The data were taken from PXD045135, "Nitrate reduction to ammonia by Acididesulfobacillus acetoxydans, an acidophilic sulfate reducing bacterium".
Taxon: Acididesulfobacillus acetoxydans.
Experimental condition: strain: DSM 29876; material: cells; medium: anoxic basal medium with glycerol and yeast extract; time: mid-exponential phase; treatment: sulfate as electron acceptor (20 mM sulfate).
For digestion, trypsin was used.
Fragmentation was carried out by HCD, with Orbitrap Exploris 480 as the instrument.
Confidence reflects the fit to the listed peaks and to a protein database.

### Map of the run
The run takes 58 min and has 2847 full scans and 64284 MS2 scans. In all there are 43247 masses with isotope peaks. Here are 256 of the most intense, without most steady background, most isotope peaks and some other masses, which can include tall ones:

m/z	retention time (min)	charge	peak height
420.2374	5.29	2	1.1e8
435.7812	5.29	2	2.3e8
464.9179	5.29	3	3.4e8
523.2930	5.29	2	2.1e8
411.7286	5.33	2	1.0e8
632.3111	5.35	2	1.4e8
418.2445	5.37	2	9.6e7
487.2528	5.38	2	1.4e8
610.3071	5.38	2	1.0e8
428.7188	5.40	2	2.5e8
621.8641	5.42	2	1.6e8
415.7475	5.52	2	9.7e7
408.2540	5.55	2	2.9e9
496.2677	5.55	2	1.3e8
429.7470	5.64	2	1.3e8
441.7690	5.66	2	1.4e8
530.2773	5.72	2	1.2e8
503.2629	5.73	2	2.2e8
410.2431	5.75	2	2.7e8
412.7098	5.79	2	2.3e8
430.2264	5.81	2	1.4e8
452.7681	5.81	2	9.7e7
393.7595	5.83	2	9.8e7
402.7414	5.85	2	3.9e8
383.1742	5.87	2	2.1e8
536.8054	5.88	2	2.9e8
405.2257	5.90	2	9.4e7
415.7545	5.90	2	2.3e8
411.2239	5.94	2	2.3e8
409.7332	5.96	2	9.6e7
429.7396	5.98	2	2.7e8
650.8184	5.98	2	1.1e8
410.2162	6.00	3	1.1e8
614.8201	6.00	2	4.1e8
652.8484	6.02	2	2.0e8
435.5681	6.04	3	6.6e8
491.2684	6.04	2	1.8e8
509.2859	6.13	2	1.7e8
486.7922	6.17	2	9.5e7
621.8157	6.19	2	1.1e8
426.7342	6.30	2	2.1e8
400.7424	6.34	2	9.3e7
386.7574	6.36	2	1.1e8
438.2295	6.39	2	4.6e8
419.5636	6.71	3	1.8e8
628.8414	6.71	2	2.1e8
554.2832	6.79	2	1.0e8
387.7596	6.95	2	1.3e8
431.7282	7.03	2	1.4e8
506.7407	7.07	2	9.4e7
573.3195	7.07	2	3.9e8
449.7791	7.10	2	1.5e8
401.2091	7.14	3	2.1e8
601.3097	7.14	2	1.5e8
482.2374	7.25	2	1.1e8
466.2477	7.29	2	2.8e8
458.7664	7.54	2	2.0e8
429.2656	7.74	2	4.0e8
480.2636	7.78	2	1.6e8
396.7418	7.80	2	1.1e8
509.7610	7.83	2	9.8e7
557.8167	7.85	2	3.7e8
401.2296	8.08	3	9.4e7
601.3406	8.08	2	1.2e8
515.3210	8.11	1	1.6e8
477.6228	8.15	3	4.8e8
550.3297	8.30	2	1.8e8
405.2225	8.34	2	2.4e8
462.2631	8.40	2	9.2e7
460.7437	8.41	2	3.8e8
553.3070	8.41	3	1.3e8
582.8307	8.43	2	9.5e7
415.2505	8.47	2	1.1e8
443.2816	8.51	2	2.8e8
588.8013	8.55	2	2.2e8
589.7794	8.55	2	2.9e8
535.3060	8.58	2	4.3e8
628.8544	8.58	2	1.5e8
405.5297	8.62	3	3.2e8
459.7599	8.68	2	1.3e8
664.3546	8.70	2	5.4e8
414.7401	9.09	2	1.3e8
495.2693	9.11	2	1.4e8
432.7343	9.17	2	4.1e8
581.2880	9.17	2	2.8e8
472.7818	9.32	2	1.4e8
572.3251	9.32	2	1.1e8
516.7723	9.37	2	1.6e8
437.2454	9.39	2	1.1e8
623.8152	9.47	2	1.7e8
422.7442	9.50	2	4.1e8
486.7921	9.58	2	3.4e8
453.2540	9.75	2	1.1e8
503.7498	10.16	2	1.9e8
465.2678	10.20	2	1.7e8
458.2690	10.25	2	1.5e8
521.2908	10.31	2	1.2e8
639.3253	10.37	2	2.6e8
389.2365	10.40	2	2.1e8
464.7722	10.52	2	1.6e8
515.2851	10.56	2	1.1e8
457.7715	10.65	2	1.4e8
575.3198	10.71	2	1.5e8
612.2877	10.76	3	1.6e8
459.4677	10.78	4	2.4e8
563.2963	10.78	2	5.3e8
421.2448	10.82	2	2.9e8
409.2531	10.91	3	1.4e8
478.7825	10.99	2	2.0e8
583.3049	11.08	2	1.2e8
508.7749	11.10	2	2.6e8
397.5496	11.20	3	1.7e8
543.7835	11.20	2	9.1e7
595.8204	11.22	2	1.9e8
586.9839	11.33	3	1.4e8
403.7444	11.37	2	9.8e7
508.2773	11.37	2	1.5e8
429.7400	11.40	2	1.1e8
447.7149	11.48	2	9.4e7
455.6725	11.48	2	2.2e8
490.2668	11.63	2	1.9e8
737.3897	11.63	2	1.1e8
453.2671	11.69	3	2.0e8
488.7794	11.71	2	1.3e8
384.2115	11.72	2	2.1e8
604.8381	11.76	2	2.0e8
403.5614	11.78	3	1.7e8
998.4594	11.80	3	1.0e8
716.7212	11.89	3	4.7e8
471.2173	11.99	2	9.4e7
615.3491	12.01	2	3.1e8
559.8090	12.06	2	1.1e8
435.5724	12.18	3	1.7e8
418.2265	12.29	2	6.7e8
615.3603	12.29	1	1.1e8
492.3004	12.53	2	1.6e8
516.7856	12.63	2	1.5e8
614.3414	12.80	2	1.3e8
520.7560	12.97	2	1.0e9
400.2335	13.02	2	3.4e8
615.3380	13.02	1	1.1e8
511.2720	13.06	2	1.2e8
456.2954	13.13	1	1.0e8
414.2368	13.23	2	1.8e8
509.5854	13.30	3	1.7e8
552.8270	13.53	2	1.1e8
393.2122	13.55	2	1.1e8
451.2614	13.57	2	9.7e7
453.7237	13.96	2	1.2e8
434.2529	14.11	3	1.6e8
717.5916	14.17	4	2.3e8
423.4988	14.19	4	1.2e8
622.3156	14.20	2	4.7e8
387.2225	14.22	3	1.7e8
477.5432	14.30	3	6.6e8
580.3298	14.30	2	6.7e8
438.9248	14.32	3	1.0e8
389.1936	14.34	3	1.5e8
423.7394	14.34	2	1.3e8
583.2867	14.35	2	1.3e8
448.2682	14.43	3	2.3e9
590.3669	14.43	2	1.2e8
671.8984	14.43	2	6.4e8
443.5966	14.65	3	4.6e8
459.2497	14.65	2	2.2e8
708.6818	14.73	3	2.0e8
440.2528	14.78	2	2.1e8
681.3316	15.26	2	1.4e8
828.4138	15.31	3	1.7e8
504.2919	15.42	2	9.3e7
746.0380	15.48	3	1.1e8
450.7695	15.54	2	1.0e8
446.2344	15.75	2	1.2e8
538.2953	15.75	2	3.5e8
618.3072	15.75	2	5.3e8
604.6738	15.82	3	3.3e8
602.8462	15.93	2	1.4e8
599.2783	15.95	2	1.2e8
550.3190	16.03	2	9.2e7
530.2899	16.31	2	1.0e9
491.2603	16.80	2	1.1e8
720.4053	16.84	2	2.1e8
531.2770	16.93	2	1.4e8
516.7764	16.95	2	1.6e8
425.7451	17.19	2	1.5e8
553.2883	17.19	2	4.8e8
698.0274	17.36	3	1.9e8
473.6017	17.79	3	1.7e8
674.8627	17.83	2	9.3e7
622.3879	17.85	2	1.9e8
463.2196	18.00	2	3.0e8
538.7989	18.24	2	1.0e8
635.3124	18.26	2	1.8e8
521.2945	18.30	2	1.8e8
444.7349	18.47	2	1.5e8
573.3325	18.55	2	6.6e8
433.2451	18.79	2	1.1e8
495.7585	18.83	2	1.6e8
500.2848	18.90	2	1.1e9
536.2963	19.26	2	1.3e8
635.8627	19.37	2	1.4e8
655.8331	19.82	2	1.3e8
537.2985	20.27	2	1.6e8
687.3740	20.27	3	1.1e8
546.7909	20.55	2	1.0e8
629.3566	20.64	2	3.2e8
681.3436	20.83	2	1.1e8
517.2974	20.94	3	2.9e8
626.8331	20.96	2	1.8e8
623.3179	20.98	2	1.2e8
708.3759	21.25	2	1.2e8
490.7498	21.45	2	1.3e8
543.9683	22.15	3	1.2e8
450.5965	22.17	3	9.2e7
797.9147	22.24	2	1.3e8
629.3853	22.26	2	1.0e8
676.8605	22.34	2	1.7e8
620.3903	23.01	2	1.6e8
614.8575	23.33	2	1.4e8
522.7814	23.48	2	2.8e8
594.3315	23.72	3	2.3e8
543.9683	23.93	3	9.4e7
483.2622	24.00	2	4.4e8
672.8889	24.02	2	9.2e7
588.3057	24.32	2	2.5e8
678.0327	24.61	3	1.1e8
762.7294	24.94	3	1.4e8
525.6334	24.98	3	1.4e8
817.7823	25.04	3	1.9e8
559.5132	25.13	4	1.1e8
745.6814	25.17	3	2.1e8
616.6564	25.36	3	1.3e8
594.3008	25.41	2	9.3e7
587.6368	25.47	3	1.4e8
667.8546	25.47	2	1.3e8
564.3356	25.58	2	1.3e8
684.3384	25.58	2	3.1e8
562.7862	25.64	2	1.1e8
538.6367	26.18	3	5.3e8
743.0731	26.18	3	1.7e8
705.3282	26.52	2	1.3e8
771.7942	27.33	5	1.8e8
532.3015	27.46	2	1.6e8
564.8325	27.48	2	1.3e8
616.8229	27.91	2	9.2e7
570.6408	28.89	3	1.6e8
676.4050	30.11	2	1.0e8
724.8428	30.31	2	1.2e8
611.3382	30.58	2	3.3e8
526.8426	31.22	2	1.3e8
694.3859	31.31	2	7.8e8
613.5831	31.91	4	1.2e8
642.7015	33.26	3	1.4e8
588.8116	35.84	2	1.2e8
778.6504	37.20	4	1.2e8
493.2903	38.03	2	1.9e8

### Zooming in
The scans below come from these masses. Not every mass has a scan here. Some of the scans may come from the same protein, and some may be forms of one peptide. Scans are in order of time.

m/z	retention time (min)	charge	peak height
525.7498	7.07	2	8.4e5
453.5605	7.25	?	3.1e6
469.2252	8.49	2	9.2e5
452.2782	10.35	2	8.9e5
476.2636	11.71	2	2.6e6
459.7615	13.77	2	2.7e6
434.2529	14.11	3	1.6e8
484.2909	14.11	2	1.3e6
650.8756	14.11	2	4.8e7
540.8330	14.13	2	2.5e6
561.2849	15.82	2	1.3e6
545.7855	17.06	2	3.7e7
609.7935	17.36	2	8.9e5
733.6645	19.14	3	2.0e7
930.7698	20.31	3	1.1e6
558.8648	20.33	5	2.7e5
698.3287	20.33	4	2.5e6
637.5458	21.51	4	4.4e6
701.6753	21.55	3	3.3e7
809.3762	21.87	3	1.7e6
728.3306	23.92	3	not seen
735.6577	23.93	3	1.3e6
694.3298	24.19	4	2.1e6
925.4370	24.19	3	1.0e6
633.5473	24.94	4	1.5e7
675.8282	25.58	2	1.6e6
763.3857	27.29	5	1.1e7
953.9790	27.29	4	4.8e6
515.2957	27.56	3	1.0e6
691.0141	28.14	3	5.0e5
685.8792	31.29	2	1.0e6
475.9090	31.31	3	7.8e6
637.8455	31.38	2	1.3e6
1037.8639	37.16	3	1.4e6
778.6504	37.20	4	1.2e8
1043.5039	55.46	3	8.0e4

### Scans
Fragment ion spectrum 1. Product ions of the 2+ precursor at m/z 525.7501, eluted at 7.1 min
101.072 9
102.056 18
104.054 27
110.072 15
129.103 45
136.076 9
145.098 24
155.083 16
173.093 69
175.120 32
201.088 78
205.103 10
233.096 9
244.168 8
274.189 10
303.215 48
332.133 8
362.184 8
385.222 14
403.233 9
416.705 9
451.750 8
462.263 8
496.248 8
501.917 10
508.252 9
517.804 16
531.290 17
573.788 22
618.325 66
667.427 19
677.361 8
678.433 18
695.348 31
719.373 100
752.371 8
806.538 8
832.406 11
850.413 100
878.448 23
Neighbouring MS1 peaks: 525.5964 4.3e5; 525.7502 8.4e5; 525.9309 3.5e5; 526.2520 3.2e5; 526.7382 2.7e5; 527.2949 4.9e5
Potential peptides:
  AEMTSQEVR - almost certain
Assigned peaks:
- 101.072: imm(Q)
- 102.056: imm(E)
- 104.054: imm(M)
- 173.093: a2
- 175.120: y1
- 201.088: b2
- 205.103: internal-MT-CO
- 233.096: internal-MT
- 274.189: y2
- 332.133: b3
- 385.222: y3-H2O
- 403.233: y3
- 416.705: y7-H2O(2+)
- 531.290: y4
- 618.325: y5
- 719.373: y6
- 832.406: y7-H2O
- 850.413: y7

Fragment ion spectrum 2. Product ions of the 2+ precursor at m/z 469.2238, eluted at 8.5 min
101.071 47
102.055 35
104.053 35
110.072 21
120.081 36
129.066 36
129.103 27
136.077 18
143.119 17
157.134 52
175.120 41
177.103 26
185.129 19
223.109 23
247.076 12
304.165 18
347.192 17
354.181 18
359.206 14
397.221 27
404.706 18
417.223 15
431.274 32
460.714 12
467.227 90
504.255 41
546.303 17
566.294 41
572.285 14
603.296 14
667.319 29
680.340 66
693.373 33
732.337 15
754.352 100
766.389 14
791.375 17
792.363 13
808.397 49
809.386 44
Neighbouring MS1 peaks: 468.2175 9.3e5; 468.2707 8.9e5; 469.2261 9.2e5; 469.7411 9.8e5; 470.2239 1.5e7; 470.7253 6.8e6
Potential peptides:
  GAENVYER - almost certain
Assigned peaks:
- 101.071: a2
- 102.055: imm(E)
- 129.066: b2
- 136.077: imm(Y)
- 175.120: y1
- 304.165: y2
- 460.714: prec-NH3(2+)
- 467.227: y3
- 566.294: y4
- 680.340: y5
- 791.375: y6-H2O
- 792.363: y6-NH3
- 809.386: y6

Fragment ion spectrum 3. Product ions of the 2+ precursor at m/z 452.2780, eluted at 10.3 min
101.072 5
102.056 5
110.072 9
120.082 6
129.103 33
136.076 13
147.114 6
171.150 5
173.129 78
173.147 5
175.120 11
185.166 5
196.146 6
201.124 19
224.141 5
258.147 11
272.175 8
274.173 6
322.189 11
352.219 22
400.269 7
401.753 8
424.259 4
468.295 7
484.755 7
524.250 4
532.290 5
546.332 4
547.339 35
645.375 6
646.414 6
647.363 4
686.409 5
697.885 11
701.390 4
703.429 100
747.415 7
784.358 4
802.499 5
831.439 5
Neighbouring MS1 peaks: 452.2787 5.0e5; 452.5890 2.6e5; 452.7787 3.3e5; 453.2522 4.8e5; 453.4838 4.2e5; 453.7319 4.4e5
Potential peptides:
  TVGVFKPR - almost certain
Assigned peaks:
- 120.082: imm(F)
- 173.129: a2
- 175.120: y1
- 201.124: b2
- 258.147: b3
- 272.175: y2
- 274.173: y4(2+)
- 352.219: y6(2+)
- 400.269: y3
- 401.753: y7(2+)
- 547.339: y4
- 646.414: y5
- 686.409: y6-NH3
- 703.429: y6
- 802.499: y7

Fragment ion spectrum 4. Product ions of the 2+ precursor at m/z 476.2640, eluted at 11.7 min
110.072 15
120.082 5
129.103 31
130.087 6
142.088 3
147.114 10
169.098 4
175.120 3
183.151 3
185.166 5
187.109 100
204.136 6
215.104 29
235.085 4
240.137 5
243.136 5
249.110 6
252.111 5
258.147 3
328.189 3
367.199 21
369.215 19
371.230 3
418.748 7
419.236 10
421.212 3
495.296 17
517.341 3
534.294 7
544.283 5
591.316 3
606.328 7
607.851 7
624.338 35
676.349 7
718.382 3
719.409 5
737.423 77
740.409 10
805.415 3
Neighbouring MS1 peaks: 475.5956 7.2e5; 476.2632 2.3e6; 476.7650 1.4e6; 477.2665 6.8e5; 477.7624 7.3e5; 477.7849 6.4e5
Potential peptides:
  DVLEKYGK - almost certain
Assigned peaks:
- 129.103: y1-H2O
- 130.087: y1-NH3
- 147.114: y1
- 187.109: a2
- 204.136: y2
- 215.104: b2
- 240.137: internal-EK-H2O
- 243.136: internal-LE
- 258.147: internal-EK
- 328.189: b3
- 367.199: y3
- 369.215: y6(2+)
- 371.230: internal-LEK
- 418.748: y7(2+)
- 421.212: internal-EKY
- 495.296: y4
- 534.294: internal-LEKY
- 606.328: y5-H2O
- 624.338: y5
- 719.409: y6-H2O
- 737.423: y6
- 805.415: b7

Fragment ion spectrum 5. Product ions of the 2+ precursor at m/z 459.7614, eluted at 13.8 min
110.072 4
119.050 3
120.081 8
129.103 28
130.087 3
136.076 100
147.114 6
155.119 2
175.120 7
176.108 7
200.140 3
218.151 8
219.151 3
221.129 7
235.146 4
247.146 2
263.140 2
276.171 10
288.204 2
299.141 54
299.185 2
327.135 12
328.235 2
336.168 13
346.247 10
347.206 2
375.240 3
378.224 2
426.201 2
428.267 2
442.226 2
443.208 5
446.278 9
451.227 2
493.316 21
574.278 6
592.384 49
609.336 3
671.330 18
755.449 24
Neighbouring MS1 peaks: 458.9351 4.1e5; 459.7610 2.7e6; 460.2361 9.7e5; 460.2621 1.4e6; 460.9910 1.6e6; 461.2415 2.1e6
Potential peptides:
  YYVFKAK - almost certain
Assigned peaks:
- 120.081: imm(F)
- 129.103: y1-H2O
- 130.087: y1-NH3
- 136.076: imm(Y)
- 147.114: y1
- 200.140: y2-H2O
- 218.151: y2
- 219.151: internal-VF-CO
- 235.146: internal-YV-CO
- 247.146: internal-VF
- 263.140: internal-YV
- 276.171: internal-FK
- 299.141: a2
- 327.135: b2
- 328.235: y3-H2O
- 346.247: y3
- 375.240: internal-VFK
- 378.224: y6(2+)
- 426.201: b3
- 446.278: internal-VFKA
- 493.316: y4
- 592.384: y5
- 755.449: y6

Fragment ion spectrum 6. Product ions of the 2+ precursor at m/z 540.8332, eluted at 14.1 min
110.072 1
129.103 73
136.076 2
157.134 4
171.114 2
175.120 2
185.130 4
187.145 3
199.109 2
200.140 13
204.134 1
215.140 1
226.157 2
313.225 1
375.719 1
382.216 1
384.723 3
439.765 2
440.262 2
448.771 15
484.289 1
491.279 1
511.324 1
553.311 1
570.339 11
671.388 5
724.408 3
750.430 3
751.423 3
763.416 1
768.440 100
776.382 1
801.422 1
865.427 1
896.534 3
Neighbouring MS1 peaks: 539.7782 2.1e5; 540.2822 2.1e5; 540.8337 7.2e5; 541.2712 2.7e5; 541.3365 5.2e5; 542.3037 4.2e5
Potential peptides:
  LAKPTPANLR - almost certain
Assigned peaks:
- 157.134: a2
- 171.114: internal-PT-CO
- 175.120: y1
- 185.130: b2
- 199.109: internal-PT
- 200.140: internal-AK
- 226.157: internal-KP
- 313.225: b3
- 375.719: y7-H2O(2+)
- 384.723: y7(2+)
- 439.765: y8-H2O(2+)
- 440.262: y8-NH3(2+)
- 448.771: y8(2+)
- 484.289: y9(2+)
- 511.324: b5
- 553.311: y5-NH3
- 570.339: y5
- 671.388: y6
- 750.430: y7-H2O
- 768.440: y7
- 896.534: y8

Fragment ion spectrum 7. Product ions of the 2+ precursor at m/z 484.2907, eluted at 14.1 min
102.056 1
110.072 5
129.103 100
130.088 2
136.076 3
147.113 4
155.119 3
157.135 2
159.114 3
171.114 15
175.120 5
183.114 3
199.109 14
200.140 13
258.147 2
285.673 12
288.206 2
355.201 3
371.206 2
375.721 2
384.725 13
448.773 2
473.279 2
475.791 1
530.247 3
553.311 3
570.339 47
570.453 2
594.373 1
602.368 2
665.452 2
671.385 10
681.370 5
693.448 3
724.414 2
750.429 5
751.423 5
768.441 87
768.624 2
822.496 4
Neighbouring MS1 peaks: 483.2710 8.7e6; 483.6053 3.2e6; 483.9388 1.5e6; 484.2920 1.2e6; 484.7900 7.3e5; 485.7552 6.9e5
Compared with scan 6, the neutral mass is about 113.09 Da lighter. The two peak together, so the shorter may have broken off the longer in the ion source. The peaks in common include scan 6's y1, y5, y6, y7, y7(2+) and y8(2+). Shifted by that mass: that scan's b3 to 200.140 (b2 here).
Potential peptides:
  AKPTPANLR - almost certain
Assigned peaks:
- 171.114: internal-PT-CO
- 175.120: y1
- 183.114: b2-NH3
- 199.109: internal-PT
- 200.140: b2
- 285.673: y5(2+)
- 288.206: y2
- 375.721: y7-H2O(2+)
- 384.725: y7(2+)
- 448.773: y8(2+)
- 553.311: y5-NH3
- 570.339: y5
- 671.385: y6
- 750.429: y7-H2O
- 768.441: y7

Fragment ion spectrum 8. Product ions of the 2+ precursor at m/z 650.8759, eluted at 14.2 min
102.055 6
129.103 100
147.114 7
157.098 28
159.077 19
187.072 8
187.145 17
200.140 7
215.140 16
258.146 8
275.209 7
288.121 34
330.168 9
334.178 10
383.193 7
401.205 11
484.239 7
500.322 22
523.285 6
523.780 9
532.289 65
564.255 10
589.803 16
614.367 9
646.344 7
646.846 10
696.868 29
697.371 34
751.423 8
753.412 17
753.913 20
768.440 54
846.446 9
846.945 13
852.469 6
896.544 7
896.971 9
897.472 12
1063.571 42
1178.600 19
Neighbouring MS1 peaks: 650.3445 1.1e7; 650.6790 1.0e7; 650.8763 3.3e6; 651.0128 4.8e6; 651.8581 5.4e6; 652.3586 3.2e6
Potential peptides:
  YGLAKPTPANLR - highly likely
Assigned peaks:
- 334.178: b3
- 751.423: y7-NH3
- 768.440: y7
- 896.544: y8
Likely also present: GVTGEITIDPNTHNPQKK (3+), giving y1 147.114, b2 157.098, b3 258.146, y2 275.209, y4 500.322, y7 852.469, y9 1063.571

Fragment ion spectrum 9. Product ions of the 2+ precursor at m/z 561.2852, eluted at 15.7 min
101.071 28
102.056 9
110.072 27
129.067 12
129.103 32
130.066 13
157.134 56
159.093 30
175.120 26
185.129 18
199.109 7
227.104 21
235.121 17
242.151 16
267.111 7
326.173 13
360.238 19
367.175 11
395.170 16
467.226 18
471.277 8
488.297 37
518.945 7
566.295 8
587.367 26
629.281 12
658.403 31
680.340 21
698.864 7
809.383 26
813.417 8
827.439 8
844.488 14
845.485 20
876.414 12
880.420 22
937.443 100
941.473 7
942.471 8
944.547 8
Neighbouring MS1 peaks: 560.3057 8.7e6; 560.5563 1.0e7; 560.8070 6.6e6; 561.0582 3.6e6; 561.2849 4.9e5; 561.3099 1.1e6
Against scan 2, this peptide measures about 184.12 Da heavier. The peaks in common include that scan's y1, y3, y4, y5 and y6.
Potential peptides:
  ALGAENVYER - almost certain
Assigned peaks:
- 102.056: imm(E)
- 157.134: a2
- 175.120: y1
- 185.129: b2
- 242.151: b3
- 467.226: y3
- 566.295: y4
- 680.340: y5
- 809.383: y6
- 880.420: y7
- 937.443: y8

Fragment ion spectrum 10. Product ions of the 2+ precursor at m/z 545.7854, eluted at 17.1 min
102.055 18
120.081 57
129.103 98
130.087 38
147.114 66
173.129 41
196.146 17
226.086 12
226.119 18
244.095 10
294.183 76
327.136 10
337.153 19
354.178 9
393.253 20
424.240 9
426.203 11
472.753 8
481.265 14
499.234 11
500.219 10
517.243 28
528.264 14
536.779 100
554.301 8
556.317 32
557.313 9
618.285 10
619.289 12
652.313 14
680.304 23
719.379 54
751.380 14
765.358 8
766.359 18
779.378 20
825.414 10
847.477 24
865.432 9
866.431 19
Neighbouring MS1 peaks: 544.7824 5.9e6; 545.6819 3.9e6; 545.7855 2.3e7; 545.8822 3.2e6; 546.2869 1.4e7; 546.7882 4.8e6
Potential peptides:
  ENKYYVFK - almost certain
Assigned peaks:
- 102.055: a1
- 120.081: imm(F)
- 129.103: y1-H2O
- 130.087: y1-NH3
- 147.114: y1
- 226.086: b2-H2O
- 244.095: b2
- 294.183: y2
- 327.136: internal-YY
- 354.178: b3-H2O
- 393.253: y3
- 424.240: y6(2+)
- 426.203: internal-YYV
- 472.753: y7-NH3(2+)
- 481.265: y7(2+)
- 517.243: b4-H2O
- 536.779: prec-H2O(2+)
- 554.301: internal-KYYV
- 556.317: y4
- 680.304: b5-H2O
- 719.379: y5
- 779.378: b6-H2O
- 847.477: y6

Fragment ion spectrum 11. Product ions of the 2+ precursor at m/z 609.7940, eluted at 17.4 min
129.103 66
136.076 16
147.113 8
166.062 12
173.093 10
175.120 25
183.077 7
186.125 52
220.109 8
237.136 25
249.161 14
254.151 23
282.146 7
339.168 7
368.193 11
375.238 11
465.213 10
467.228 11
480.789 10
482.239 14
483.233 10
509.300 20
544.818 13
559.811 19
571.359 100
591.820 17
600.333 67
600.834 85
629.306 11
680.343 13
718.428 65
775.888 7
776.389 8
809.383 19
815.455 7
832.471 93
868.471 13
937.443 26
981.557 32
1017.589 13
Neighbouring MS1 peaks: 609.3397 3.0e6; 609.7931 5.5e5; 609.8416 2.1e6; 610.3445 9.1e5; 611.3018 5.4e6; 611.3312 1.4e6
Potential peptides:
  N(-nh3)ALGAENVYER - about even
Assigned peaks:
- 136.076: imm(Y)
- 175.120: y1
- 254.151: a3
- 282.146: b3
- 339.168: b4
- 467.228: y3
- 680.343: y5
- 809.383: y6
- 937.443: y8

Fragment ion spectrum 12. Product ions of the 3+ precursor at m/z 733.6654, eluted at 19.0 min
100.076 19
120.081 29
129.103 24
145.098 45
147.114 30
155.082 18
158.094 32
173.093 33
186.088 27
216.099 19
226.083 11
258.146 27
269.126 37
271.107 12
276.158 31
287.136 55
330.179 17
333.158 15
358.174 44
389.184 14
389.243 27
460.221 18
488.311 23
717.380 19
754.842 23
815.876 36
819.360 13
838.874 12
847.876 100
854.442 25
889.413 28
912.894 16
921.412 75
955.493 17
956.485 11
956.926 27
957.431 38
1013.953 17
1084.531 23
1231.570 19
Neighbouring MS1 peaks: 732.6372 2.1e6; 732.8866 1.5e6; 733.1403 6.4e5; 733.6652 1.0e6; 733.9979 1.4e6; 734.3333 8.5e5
Potential peptides:
  ATNAFGENYM(ox)ETHNDVLEK - almost certain
Assigned peaks:
- 120.081: imm(F)
- 129.103: y1-H2O
- 145.098: a2
- 147.114: y1
- 155.082: b2-H2O
- 158.094: internal-NA-CO
- 173.093: b2
- 186.088: internal-NA
- 216.099: internal-TN
- 258.146: y2-H2O
- 269.126: b3-H2O
- 276.158: y2
- 287.136: b3
- 330.179: a4
- 333.158: internal-NAF
- 358.174: b4
- 389.243: y3
- 488.311: y4
- 717.380: y6
- 754.842: y12(2+)
- 815.876: y14-CH4SO(2+)
- 819.360: y13(2+)
- 838.874: y14-H2O(2+)
- 847.876: y14(2+)
- 854.442: y7
- 889.413: y15-CH4SO(2+)
- 912.894: y15-NH3(2+)
- 921.412: y15(2+)
- 955.493: y8
- 956.926: y16(2+)
- 957.431: y16(2+) M+1
- 1013.953: y17(2+)
- 1084.531: y9
- 1231.570: y10

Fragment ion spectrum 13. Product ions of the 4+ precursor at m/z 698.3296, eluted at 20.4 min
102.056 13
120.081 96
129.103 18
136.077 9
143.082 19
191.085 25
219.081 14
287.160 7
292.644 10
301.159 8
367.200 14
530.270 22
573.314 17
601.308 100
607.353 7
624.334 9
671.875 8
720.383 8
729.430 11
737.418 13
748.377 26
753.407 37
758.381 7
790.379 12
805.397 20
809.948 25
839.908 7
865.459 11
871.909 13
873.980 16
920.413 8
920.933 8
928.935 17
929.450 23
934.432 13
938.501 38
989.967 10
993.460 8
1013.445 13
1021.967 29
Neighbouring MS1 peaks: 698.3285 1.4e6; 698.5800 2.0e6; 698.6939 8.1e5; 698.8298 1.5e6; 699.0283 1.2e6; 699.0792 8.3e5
Against scan 4, this peptide measures about 1838.78 Da heavier. The peaks in common include scan 4's y3, y5 and y6.
Potential peptides:
  SRATNAFGENYM(ox)ETHNDVLEKYGK - highly likely
Assigned peaks:
- 102.056: imm(E)
- 120.081: imm(F)
- 129.103: y1-H2O
- 136.077: imm(Y)
- 292.644: b6-NH3(2+)
- 301.159: b6(2+)
- 367.200: y3
- 530.270: b5
- 573.314: a6
- 601.308: b6
- 624.334: y5
- 720.383: a7
- 737.418: y6
- 748.377: b7
- 758.381: y13-CH4SO(2+)
- 790.379: y13(2+)
- 805.397: b8
- 839.908: y14-CH4SO(2+)
- 871.909: y14(2+)
- 920.413: y15-NH3(2+)
- 928.935: y15(2+)
- 934.432: b9
- 989.967: y17-CH4SO(2+)
- 993.460: y16(2+)
- 1013.445: y17-NH3(2+)
- 1021.967: y17(2+)

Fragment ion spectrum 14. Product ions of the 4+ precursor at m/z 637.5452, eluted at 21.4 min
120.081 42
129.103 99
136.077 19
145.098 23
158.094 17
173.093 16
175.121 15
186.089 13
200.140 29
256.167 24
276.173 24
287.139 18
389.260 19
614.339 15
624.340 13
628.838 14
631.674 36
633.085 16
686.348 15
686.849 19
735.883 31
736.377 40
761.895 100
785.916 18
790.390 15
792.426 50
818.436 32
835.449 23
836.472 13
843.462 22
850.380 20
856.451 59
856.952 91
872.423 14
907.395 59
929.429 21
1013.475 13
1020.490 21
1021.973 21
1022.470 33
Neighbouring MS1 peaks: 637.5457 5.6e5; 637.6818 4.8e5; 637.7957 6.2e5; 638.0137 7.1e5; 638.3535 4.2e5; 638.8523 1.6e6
Relative to scan 13, the neutral mass is about 243.14 Da lighter. The peaks in common include scan 13's y5, y13(2+) and y17(2+). Moved by the same mass: scan 13's b5 to 287.139 (b3 here).
Potential peptides:
  ATNAFGENYM(ox)ETHNDVLEKYGK - highly likely
Assigned peaks:
- 120.081: imm(F)
- 129.103: y1-H2O
- 136.077: imm(Y)
- 145.098: a2
- 173.093: b2
- 287.139: b3
- 624.340: y5
- 790.390: y13(2+)
- 1013.475: y17-NH3(2+)
- 1021.973: y17(2+)
- 1022.470: y17(2+) M+1
Likely also present: AALLGGMAEGETR (2+), giving y1 175.121, b3 256.167, b7 614.339, y8 850.380, y10 1020.490

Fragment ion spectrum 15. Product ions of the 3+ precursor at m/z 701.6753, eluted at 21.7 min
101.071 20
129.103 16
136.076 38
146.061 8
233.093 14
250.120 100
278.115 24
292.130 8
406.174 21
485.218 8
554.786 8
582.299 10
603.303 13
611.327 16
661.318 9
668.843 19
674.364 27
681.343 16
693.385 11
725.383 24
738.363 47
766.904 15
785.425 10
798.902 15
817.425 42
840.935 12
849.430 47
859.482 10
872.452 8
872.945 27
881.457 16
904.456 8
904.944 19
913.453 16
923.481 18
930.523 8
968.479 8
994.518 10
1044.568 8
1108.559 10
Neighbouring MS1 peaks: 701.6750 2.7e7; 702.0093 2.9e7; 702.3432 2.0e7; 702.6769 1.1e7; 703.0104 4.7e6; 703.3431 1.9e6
Potential peptides:
  NYQTM(ox)LDLNAGKGPVYM(ox)R - almost certain
Assigned peaks:
- 101.071: imm(Q)
- 136.076: imm(Y)
- 250.120: a2
- 278.115: b2
- 292.130: internal-YQ
- 406.174: b3
- 485.218: y3
- 554.786: y10(2+)
- 611.327: y11(2+)
- 668.843: y12(2+)
- 674.364: y6-CH4SO
- 681.343: y5
- 693.385: y13-CH4SO(2+)
- 725.383: y13(2+)
- 738.363: y6
- 766.904: y14-CH4SO(2+)
- 798.902: y14(2+)
- 817.425: y15-CH4SO(2+)
- 849.430: y15(2+)
- 859.482: y8-CH4SO
- 881.457: y16-CH4SO(2+)
- 904.456: y16-H2O(2+)
- 904.944: y16-NH3(2+)
- 913.453: y16(2+)
- 923.481: y8
- 930.523: y9-CH4SO
- 994.518: y9
- 1044.568: y10-CH4SO
- 1108.559: y10

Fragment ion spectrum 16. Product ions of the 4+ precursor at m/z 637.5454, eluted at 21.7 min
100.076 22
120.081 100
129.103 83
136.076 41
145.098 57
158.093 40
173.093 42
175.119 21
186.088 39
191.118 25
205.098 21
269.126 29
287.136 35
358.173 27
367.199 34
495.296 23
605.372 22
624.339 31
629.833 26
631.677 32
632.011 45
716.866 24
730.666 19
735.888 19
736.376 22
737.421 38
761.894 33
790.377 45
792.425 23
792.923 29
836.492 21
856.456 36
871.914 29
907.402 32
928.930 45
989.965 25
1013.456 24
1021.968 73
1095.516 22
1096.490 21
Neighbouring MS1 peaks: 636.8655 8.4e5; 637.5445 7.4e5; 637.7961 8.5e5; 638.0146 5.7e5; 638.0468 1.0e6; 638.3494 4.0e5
The same precursor as scan 14 and at about the same time. Shared peaks include that scan's b2, b3, y5, y13(2+) and y17(2+).
Potential peptides:
  ATNAFGENYM(ox)ETHNDVLEKYGK - almost certain
Assigned peaks:
- 120.081: imm(F)
- 129.103: y1-H2O
- 136.076: imm(Y)
- 145.098: a2
- 158.093: internal-NA-CO
- 173.093: b2
- 186.088: internal-NA
- 205.098: internal-FG
- 269.126: b3-H2O
- 287.136: b3
- 358.173: b4
- 367.199: y3
- 495.296: y4
- 624.339: y5
- 716.866: y12(2+)
- 730.666: y18(3+)
- 737.421: y6
- 790.377: y13(2+)
- 836.492: y7
- 871.914: y14(2+)
- 928.930: y15(2+)
- 989.965: y17-CH4SO(2+)
- 1013.456: y17-NH3(2+)
- 1021.968: y17(2+)
- 1095.516: y18(2+)

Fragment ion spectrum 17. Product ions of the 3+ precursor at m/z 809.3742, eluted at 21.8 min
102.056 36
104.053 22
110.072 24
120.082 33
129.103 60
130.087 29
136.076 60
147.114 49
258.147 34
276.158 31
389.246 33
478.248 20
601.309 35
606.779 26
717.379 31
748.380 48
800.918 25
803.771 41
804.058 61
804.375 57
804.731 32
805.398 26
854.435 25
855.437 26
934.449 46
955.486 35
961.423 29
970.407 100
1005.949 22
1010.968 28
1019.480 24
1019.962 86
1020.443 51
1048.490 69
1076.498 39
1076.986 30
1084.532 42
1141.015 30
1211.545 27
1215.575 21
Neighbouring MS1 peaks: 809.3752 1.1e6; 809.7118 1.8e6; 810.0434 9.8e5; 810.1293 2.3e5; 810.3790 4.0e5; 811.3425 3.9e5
Against scan 12, the neutral mass is about 227.13 Da heavier. Recurring here: that scan's y1, y2, y3, y6, y7, y8 and y9.
Potential peptides:
  SRATNAFGENYMETHNDVLEK - almost certain
Assigned peaks:
- 102.056: imm(E)
- 104.053: imm(M)
- 110.072: imm(H)
- 120.082: imm(F)
- 129.103: y1-H2O
- 130.087: y1-NH3
- 136.076: imm(Y)
- 147.114: y1
- 258.147: y2-H2O
- 276.158: y2
- 389.246: y3
- 478.248: y8(2+)
- 601.309: b6
- 717.379: y6
- 748.380: b7
- 805.398: b8
- 854.435: y7
- 855.437: y7 M+1
- 934.449: b9
- 955.486: y8
- 1005.949: y17(2+)
- 1048.490: b10
- 1084.532: y9
- 1211.545: b11
- 1215.575: y10

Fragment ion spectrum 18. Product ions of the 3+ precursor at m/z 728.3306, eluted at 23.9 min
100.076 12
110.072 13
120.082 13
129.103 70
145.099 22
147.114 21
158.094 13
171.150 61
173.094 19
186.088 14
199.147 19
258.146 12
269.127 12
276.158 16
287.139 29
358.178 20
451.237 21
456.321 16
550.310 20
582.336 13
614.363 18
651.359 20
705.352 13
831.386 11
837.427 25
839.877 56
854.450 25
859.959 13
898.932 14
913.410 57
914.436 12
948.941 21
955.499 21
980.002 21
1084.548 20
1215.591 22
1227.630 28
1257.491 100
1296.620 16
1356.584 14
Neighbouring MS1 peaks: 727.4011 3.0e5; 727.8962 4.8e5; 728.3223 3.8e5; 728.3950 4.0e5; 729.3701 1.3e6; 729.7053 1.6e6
Compared with scan 12, the neutral mass is about 16.00 Da lighter. The peaks in common include scan 12's b2, b3, b4, y1, y2, y7, y8 and y9. Shifted by that mass, divided by the ion's charge: that scan's y10 to 1215.591, y14(2+) to 839.877, y15(2+) to 913.410, y16(2+) to 948.941.
Potential peptides:
  ATNAFGENYMETHNDVLEK - almost certain
Assigned peaks:
- 110.072: imm(H)
- 120.082: imm(F)
- 129.103: y1-H2O
- 145.099: a2
- 147.114: y1
- 173.094: b2
- 258.146: y2-H2O
- 269.127: b3-H2O
- 276.158: y2
- 287.139: b3
- 358.178: b4
- 831.386: y14-NH3(2+)
- 837.427: y7-NH3
- 839.877: y14(2+)
- 854.450: y7
- 913.410: y15(2+)
- 948.941: y16(2+)
- 955.499: y8
- 1084.548: y9
- 1215.591: y10

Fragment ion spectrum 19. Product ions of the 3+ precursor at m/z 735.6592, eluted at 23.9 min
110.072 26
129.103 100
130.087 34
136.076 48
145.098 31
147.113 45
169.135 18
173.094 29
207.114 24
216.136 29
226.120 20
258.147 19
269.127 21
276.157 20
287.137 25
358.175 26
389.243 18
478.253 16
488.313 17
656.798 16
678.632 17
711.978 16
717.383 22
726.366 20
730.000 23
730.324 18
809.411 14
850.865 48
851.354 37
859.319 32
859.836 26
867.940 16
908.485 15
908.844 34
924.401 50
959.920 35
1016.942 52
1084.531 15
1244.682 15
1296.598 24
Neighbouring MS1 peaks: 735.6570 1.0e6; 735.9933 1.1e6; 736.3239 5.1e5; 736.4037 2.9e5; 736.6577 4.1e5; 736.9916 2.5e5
Against scan 18, this peptide measures about 21.99 Da heavier. Shared peaks include that scan's b2, b3, b4, y1, y2 and y9. Shifted by that mass, divided by the ion's charge: scan 18's y14(2+) to 850.865, y15(2+) to 924.401, y16(2+) to 959.920.
Potential peptides:
  ATNAFGENYMETHNDVLEK with a sodium ion in place of a proton (+21.982 Da); the site is not settled - highly likely
Assigned peaks:
- 110.072: imm(H)
- 129.103: y1-H2O
- 130.087: y1-NH3
- 136.076: imm(Y)
- 145.098: a2
- 147.113: y1
- 173.094: b2
- 258.147: y2-H2O
- 269.127: b3-H2O
- 276.157: y2
- 287.137: b3
- 358.175: b4
- 389.243: y3
- 478.253: y8(2+)
- 488.313: y4
- 711.978: y18(3+)
- 717.383: y6
- 850.865: y14(2+)
- 859.319: b15(2+)
- 924.401: y15(2+)
- 959.920: y16(2+)
- 1016.942: y17(2+)
- 1084.531: y9

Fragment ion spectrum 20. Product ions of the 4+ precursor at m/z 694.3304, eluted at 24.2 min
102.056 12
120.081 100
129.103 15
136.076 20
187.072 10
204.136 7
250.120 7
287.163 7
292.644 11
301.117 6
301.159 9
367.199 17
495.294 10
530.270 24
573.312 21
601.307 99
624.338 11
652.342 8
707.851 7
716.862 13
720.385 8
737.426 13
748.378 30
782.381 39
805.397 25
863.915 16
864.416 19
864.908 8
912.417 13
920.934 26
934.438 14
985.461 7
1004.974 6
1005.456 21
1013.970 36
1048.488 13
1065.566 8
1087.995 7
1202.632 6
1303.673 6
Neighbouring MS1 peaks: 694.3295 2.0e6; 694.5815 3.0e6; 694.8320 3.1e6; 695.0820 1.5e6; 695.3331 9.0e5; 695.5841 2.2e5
Against scan 13, this peptide measures about 16.00 Da lighter. Recurring here: scan 13's b6, b6(2+), b7, b8, b9, y3, y5 and y6. Moved by the same mass, divided by the ion's charge: scan 13's y13(2+) to 782.381, y14(2+) to 863.915, y15(2+) to 920.934, y16(2+) to 985.461, y17(2+) to 1013.970.
Potential peptides:
  SRATNAFGENYMETHNDVLEKYGK - almost certain
Assigned peaks:
- 102.056: imm(E)
- 120.081: imm(F)
- 129.103: y1-H2O
- 136.076: imm(Y)
- 187.072: internal-GE
- 204.136: y2
- 292.644: b6-NH3(2+)
- 301.117: internal-GEN
- 301.159: b6(2+)
- 367.199: y3
- 495.294: y4
- 530.270: b5
- 573.312: a6
- 601.307: b6
- 624.338: y5
- 652.342: y11(2+)
- 707.851: y12-H2O(2+)
- 716.862: y12(2+)
- 720.385: a7
- 737.426: y6
- 748.378: b7
- 782.381: y13(2+)
- 805.397: b8
- 863.915: y14(2+)
- 864.416: y14(2+) M+1
- 912.417: y15-NH3(2+)
- 920.934: y15(2+)
- 934.438: b9
- 985.461: y16(2+)
- 1004.974: y17-H2O(2+)
- 1005.456: y17-NH3(2+)
- 1013.970: y17(2+)
- 1048.488: b10
- 1065.566: y9
- 1202.632: y10
- 1303.673: y11

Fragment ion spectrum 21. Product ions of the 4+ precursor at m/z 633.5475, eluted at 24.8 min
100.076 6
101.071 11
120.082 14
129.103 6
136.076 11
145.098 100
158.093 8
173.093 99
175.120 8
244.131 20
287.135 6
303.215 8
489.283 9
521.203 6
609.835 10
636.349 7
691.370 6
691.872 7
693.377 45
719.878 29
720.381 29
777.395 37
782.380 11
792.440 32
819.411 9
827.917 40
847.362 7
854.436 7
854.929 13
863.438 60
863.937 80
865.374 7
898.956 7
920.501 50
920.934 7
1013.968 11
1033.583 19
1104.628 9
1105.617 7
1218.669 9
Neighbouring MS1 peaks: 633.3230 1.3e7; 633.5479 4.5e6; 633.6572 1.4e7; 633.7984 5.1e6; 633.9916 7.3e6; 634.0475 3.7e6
Relative to scan 14, the neutral mass is about 15.99 Da lighter. Shared peaks include that scan's b2 and b3. Shifted by that mass, divided by the ion's charge: that scan's y13(2+) to 782.380, y17(2+) to 1013.968.
Potential peptides:
  ATNAFGENYMETHNDVLEKYGK - about even
Assigned peaks:
- 120.082: imm(F)
- 129.103: y1-H2O
- 136.076: imm(Y)
- 145.098: a2
- 173.093: b2
- 287.135: b3
- 782.380: y13(2+)
- 920.934: y15(2+)
- 1013.968: y17(2+)
Likely also present: TAATDGYNAIQVGFGEKR (3+), giving y1 175.120, b3 244.131, y2 303.215, y4 489.283, y5 636.349, y7 792.440, b9 865.374, y8 920.501, y9 1033.583, y11 1218.669

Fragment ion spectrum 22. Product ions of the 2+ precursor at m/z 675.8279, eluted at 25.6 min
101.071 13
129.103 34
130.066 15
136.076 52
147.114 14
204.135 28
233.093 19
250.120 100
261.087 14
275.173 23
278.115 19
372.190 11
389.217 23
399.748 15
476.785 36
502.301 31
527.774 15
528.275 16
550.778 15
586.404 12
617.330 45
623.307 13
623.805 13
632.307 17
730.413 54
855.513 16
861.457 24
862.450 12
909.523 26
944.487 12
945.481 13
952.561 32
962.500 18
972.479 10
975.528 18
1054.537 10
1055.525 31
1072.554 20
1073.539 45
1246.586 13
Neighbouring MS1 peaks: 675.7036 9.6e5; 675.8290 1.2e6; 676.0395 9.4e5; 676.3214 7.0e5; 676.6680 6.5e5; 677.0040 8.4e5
Potential peptides:
  NYQ(-nh3)TMLDLNAGK - more likely than not
  N(-nh3)YQTMLDLNAGK - less likely
The site of the modification is ambiguous.
Assigned peaks, assuming the first:
- 129.103: y1-H2O
- 136.076: imm(Y)
- 147.114: y1
- 204.135: y2
- 250.120: a2
- 261.087: b2-NH3
- 275.173: y3
- 278.115: b2
- 372.190: y4-NH3
- 389.217: y4
- 502.301: y5
- 617.330: y6
- 730.413: y7
- 861.457: y8
- 944.487: y9-H2O
- 945.481: y9-NH3
- 962.500: y9
- 1055.525: y10-H2O
- 1073.539: y10

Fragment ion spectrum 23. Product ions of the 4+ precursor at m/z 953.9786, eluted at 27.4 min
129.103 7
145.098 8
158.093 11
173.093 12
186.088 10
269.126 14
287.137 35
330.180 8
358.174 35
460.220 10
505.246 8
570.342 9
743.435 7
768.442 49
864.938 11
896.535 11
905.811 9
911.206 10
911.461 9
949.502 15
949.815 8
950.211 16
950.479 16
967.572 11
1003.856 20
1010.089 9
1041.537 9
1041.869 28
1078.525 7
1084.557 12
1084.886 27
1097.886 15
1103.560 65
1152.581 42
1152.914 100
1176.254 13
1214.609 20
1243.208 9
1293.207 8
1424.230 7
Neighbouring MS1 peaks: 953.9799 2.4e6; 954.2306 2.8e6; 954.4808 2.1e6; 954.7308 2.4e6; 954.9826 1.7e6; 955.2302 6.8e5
Compared with scan 18, this peptide measures about 1629.92 Da heavier. Recurring here: that scan's b2, b3 and b4.
Potential peptides:
  ATNAFGENYMETHNDVLEKYGKYGLAKPTPANLR - highly likely
Assigned peaks:
- 145.098: a2
- 158.093: y1-NH3
- 173.093: b2
- 186.088: internal-NA
- 269.126: b3-H2O
- 287.137: b3
- 330.180: a4
- 358.174: b4
- 505.246: b5
- 570.342: y5
- 743.435: y14(2+)
- 768.442: y7
- 896.535: y8
- 967.572: y9
- 1010.089: y18(2+)
- 1041.537: y27(3+)
- 1041.869: y27(3+) M+1
- 1084.557: y28(3+)
- 1084.886: y28(3+) M+1
- 1103.560: y29(3+)
- 1152.581: y30(3+)
- 1152.914: y30(3+) M+1
- 1176.254: y31(3+)
- 1293.207: y23(2+)

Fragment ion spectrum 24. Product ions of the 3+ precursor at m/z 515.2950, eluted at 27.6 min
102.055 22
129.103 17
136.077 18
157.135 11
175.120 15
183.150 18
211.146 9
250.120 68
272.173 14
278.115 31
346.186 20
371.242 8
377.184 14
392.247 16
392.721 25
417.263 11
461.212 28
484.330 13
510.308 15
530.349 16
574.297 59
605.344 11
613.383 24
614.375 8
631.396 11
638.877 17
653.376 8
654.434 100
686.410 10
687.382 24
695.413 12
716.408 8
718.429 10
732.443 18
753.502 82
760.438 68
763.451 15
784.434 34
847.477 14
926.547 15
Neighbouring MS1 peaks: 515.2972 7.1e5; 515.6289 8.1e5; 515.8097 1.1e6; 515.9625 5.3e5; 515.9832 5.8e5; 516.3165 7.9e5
Potential peptides:
  RIFITEPLLDNGR - almost certain
Assigned peaks:
- 102.055: imm(E)
- 175.120: y1
- 346.186: y3
- 392.721: y7(2+)
- 417.263: b3
- 461.212: y4
- 530.349: b4
- 574.297: y5
- 613.383: b5-H2O
- 614.375: b5-NH3
- 631.396: b5
- 687.382: y6
- 732.443: a6
- 760.438: b6
- 784.434: y7

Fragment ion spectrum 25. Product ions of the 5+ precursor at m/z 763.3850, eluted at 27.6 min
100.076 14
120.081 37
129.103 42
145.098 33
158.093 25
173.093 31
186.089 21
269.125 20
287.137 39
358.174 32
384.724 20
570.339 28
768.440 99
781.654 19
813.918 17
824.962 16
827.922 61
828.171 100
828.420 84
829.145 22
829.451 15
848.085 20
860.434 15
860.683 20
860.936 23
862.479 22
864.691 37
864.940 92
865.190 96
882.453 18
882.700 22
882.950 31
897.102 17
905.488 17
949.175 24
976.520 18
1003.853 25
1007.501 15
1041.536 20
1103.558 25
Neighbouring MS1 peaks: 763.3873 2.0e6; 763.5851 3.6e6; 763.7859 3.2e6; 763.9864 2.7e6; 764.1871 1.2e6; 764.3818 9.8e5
The same neutral mass as scan 23, at another charge and at about the same time. The peaks in common include that scan's b2, b3, b4, y5, y7, y27(3+) and y29(3+).
Potential peptides:
  ATNAFGENYMETHNDVLEKYGKYGLAKPTPANLR - highly likely
Assigned peaks:
- 120.081: imm(F)
- 145.098: a2
- 158.093: y1-NH3
- 173.093: b2
- 269.125: b3-H2O
- 287.137: b3
- 358.174: b4
- 384.724: y7(2+)
- 570.339: y5
- 768.440: y7
- 824.962: y15(2+)
- 862.479: y23(3+)
- 905.488: y24(3+)
- 949.175: y25(3+)
- 1041.536: y27(3+)
- 1103.558: y29(3+)

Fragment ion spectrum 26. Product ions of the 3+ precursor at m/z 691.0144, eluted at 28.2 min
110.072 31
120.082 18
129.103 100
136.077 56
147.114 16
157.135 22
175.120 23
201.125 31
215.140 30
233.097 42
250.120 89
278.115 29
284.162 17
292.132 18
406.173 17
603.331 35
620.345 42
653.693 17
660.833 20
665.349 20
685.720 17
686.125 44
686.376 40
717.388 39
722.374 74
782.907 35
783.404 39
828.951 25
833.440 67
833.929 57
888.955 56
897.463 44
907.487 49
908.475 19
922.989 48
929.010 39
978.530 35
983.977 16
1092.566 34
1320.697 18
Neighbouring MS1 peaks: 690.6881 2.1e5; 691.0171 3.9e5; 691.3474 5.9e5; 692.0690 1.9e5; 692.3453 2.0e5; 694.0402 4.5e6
Relative to scan 15, this peptide measures about 31.98 Da lighter. Recurring here: scan 15's b2 and b3. Moved by the same mass, divided by the ion's charge: that scan's y14(2+) to 782.907, y15(2+) to 833.440, y16(2+) to 897.463.
Potential peptides:
  NYQTMLDLNAGKGPVYMR - almost certain
Assigned peaks:
- 136.077: imm(Y)
- 175.120: y1
- 233.097: internal-TM
- 250.120: a2
- 278.115: b2
- 292.132: internal-YQ
- 406.173: b3
- 603.331: y11(2+)
- 665.349: y5
- 717.388: y13(2+)
- 722.374: y6
- 782.907: y14(2+)
- 783.404: y14(2+) M+1
- 833.440: y15(2+)
- 888.955: y16-NH3(2+)
- 897.463: y16(2+)
- 907.487: y8
- 978.530: y9
- 1092.566: y10
- 1320.697: y12

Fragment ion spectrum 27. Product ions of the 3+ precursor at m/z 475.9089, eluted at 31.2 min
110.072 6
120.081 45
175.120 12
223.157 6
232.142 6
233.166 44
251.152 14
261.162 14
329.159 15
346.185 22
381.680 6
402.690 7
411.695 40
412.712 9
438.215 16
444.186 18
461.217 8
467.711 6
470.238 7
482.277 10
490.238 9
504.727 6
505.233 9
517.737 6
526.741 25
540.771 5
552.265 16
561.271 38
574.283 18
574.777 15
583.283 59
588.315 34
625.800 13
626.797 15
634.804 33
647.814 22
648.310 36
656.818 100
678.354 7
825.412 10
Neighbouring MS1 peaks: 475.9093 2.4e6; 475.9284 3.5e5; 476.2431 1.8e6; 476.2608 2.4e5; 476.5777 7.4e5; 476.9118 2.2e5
Relative to scan 24, this peptide measures about 118.16 Da lighter. Shared peaks include that scan's y1, y3 and y4.
Potential peptides:
  IFITEPLLDNGR, carrying a calcium ion in place of two protons (+37.947 Da) at an undetermined site - highly likely
Assigned peaks:
- 120.081: imm(F)
- 175.120: y1
- 232.142: y2
- 233.166: a2
- 261.162: b2
- 329.159: y3-NH3
- 346.185: y3
- 438.215: y11(3+)
- 444.186: y4-NH3
- 461.217: y4
- 470.238: prec-NH3(3+)
- 517.737: y9-H2O(2+)
- 526.741: y9(2+)
- 574.283: y10-H2O(2+)
- 583.283: y10(2+)
- 647.814: y11-H2O(2+)
- 648.310: y11-NH3(2+)
- 656.818: y11(2+)

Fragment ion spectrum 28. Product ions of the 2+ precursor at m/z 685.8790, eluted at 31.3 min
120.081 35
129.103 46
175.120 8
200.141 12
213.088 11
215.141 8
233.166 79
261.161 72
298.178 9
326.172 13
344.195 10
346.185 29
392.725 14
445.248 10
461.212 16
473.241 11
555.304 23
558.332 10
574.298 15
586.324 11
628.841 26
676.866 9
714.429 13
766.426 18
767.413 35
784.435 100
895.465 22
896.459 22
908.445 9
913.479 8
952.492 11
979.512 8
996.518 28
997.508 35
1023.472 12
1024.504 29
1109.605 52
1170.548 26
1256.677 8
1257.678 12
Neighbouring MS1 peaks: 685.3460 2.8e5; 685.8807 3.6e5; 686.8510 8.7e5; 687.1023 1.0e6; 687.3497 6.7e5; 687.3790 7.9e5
Potential peptides: unknown

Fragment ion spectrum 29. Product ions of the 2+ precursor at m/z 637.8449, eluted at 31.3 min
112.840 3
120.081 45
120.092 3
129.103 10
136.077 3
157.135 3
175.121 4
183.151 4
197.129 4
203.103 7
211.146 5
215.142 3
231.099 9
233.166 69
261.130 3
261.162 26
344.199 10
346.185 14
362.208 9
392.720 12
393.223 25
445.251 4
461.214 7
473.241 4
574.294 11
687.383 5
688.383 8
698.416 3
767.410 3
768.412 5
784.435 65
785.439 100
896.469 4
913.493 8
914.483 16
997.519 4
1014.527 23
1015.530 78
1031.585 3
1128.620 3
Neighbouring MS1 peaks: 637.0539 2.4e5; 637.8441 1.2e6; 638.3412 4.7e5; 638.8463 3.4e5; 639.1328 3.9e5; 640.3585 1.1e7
Compared with scan 24, this peptide measures about 269.19 Da lighter. Shared peaks include that scan's y1, y3, y4, y5, y6, y7 and y7(2+). Moved by the same mass: scan 24's b4 to 261.162 (b2 here), b5 to 362.208 (b3 here).
Potential peptides:
  FITEPLLDNGR - almost certain
Assigned peaks:
- 120.081: imm(F)
- 175.121: y1
- 183.151: internal-PL-CO
- 197.129: internal-IT-H2O
- 203.103: internal-TE-CO
- 211.146: internal-PL
- 215.142: internal-IT
- 231.099: internal-TE
- 233.166: a2
- 261.162: b2
- 344.199: y6(2+)
- 346.185: y3
- 362.208: b3
- 392.720: y7(2+)
- 461.214: y4
- 473.241: b4-H2O
- 574.294: y5
- 687.383: y6
- 767.410: y7-NH3
- 784.435: y7
- 1014.527: y9

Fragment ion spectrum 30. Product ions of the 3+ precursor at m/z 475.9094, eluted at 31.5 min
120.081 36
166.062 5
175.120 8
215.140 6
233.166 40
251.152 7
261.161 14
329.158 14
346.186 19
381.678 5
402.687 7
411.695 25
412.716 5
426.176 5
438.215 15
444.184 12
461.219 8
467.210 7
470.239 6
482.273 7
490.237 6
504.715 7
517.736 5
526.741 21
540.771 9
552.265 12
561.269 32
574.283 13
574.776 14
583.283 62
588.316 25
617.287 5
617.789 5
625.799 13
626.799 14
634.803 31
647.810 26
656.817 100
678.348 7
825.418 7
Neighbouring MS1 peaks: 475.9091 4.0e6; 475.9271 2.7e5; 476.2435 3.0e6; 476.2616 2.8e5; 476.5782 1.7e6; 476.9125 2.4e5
The same precursor as scan 27 and at about the same time. Recurring here: that scan's b2, y1, y3, y9(2+), y10(2+), y11(2+) and y11(3+).
Potential peptides:
  IFITEPLLDNGR, carrying a calcium ion in place of two protons (+37.947 Da) at an undetermined site - highly likely
Assigned peaks:
- 120.081: imm(F)
- 175.120: y1
- 215.140: internal-IT
- 233.166: a2
- 261.161: b2
- 329.158: y3-NH3
- 346.186: y3
- 438.215: y11(3+)
- 444.184: y4-NH3
- 467.210: y8-H2O(2+)
- 517.736: y9-H2O(2+)
- 526.741: y9(2+)
- 574.283: y10-H2O(2+)
- 583.283: y10(2+)
- 647.810: y11-H2O(2+)
- 656.817: y11(2+)

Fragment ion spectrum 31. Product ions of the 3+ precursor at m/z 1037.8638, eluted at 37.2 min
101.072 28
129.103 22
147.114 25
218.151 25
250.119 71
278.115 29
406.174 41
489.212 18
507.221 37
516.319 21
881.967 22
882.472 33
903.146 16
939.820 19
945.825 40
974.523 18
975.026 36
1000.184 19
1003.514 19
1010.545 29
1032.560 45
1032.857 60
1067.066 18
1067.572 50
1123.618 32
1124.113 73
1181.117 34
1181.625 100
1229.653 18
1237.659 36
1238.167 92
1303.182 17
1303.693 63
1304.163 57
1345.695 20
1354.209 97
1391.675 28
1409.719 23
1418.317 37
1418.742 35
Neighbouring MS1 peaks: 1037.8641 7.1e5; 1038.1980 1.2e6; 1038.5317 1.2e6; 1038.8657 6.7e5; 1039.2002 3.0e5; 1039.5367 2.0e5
Compared with scan 26, this peptide measures about 1040.55 Da heavier. The peaks in common include scan 26's b2 and b3. Shifted by that mass, divided by the ion's charge: scan 26's y11(2+) to 1123.618 (y21(2+) here), y13(2+) to 1237.659 (y23(2+) here), y14(2+) to 1303.182 (y24(2+) here).
Potential peptides:
  NYQTMLDLNAGKGPVYMRTEEAIANLAK - highly likely
Assigned peaks:
- 101.072: imm(Q)
- 129.103: y1-H2O
- 147.114: y1
- 218.151: y2
- 250.119: a2
- 278.115: b2
- 406.174: b3
- 489.212: b4-H2O
- 507.221: b4
- 516.319: y5
- 881.967: y16(2+)
- 882.472: y16(2+) M+1
- 974.523: y18(2+)
- 975.026: y18(2+) M+1
- 1067.066: y20(2+)
- 1123.618: y21(2+)
- 1124.113: y21(2+) M+1
- 1181.117: y22(2+)
- 1237.659: y23(2+)
- 1238.167: y23(2+) M+1
- 1303.182: y24(2+)

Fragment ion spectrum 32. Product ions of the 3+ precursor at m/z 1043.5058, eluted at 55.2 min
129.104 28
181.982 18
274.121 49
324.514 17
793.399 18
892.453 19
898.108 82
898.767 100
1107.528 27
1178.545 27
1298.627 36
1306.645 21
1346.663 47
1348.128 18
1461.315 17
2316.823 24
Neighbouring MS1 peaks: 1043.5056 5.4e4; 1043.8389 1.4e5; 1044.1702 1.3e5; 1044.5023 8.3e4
Potential peptides:
  SWYPPFSTGSSTYFTIKAGAEMTSQEVR - about even
Assigned peaks:
- 274.121: b2
- 898.108: y25(3+)
- 1107.528: y10
- 1178.545: y11
- 1306.645: y12
- 1346.663: y25(2+)

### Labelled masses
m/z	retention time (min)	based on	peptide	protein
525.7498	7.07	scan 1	AEMTSQEVR	Adenylyl-sulfate reductase (A0A8S0XAH9)
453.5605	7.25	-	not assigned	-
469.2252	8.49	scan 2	GAENVYER	Adenylyl-sulfate reductase (A0A8S0XAH9)
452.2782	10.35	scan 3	TVGVFKPR	Adenylyl-sulfate reductase (A0A8S0XAH9)
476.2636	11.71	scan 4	DVLEKYGK	Adenylyl-sulfate reductase (A0A8S0XAH9)
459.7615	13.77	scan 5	YYVFKAK	Adenylyl-sulfate reductase (A0A8S0XAH9)
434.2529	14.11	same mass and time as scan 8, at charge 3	YGLAKPTPANLR	Adenylyl-sulfate reductase (A0A8S0XAH9)
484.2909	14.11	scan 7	AKPTPANLR	Adenylyl-sulfate reductase (A0A8S0XAH9)
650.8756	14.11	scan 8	YGLAKPTPANLR	Adenylyl-sulfate reductase (A0A8S0XAH9)
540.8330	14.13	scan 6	LAKPTPANLR	Adenylyl-sulfate reductase (A0A8S0XAH9)
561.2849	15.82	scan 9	ALGAENVYER	Adenylyl-sulfate reductase (A0A8S0XAH9)
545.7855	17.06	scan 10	ENKYYVFK	Adenylyl-sulfate reductase (A0A8S0XAH9)
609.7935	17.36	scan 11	N(-nh3)ALGAENVYER (only a guess)	Adenylyl-sulfate reductase (A0A8S0XAH9), if the peptide is right
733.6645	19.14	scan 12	ATNAFGENYM(ox)ETHNDVLEK	Adenylyl-sulfate reductase (A0A8S0XAH9)
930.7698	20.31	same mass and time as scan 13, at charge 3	SRATNAFGENYM(ox)ETHNDVLEKYGK	Adenylyl-sulfate reductase (A0A8S0XAH9)
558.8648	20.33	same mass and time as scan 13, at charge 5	SRATNAFGENYM(ox)ETHNDVLEKYGK	Adenylyl-sulfate reductase (A0A8S0XAH9)
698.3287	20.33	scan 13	SRATNAFGENYM(ox)ETHNDVLEKYGK	Adenylyl-sulfate reductase (A0A8S0XAH9)
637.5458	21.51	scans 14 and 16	ATNAFGENYM(ox)ETHNDVLEKYGK	Adenylyl-sulfate reductase (A0A8S0XAH9)
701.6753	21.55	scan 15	NYQTM(ox)LDLNAGKGPVYM(ox)R	Adenylyl-sulfate reductase (A0A8S0XAH9)
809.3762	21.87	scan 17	SRATNAFGENYMETHNDVLEK	Adenylyl-sulfate reductase (A0A8S0XAH9)
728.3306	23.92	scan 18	ATNAFGENYMETHNDVLEK	Adenylyl-sulfate reductase (A0A8S0XAH9)
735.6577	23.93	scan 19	ATNAFGENYMETHNDVLEK with a sodium ion in place of a proton (+21.982 Da); the site is not settled	Adenylyl-sulfate reductase (A0A8S0XAH9)
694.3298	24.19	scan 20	SRATNAFGENYMETHNDVLEKYGK	Adenylyl-sulfate reductase (A0A8S0XAH9)
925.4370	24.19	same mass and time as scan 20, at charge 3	SRATNAFGENYMETHNDVLEKYGK	Adenylyl-sulfate reductase (A0A8S0XAH9)
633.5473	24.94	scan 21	ATNAFGENYMETHNDVLEKYGK (uncertain)	Adenylyl-sulfate reductase (A0A8S0XAH9), if the peptide is right
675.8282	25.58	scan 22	NYQ(-nh3)TMLDLNAGK (uncertain)	Adenylyl-sulfate reductase (A0A8S0XAH9), if the peptide is right
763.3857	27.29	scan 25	ATNAFGENYMETHNDVLEKYGKYGLAKPTPANLR	Adenylyl-sulfate reductase (A0A8S0XAH9)
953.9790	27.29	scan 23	ATNAFGENYMETHNDVLEKYGKYGLAKPTPANLR	Adenylyl-sulfate reductase (A0A8S0XAH9)
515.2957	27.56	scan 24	RIFITEPLLDNGR	Adenylyl-sulfate reductase (A0A8S0XAH9)
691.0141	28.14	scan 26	NYQTMLDLNAGKGPVYMR	Adenylyl-sulfate reductase (A0A8S0XAH9)
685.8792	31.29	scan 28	not assigned	-
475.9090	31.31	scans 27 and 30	IFITEPLLDNGR, carrying a calcium ion in place of two protons (+37.947 Da) at an undetermined site	Adenylyl-sulfate reductase (A0A8S0XAH9)
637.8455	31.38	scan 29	FITEPLLDNGR	Adenylyl-sulfate reductase (A0A8S0XAH9)
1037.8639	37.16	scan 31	NYQTMLDLNAGKGPVYMRTEEAIANLAK	Adenylyl-sulfate reductase (A0A8S0XAH9)
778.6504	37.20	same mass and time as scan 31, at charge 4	NYQTMLDLNAGKGPVYMRTEEAIANLAK	Adenylyl-sulfate reductase (A0A8S0XAH9)
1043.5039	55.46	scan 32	SWYPPFSTGSSTYFTIKAGAEMTSQEVR (uncertain)	Adenylyl-sulfate reductase (A0A8S0XAH9), if the peptide is right

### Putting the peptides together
- Scans 1, 2, 3, 4, 5, 6, 7, 8, 9, 10, 12, 13, 14, 15, 16, 17, 18, 19, 20, 23, 24, 25, 26, 27, 29, 30 and 31: 20 peptides of Adenylyl-sulfate reductase (DEACI_0465, A0A8S0XAH9). These scans cover residues 150-171, 182-191, 200-207, 235-243 and 265-328 of its 629 residues. Scans 11, 21, 22 and 32 may belong here too.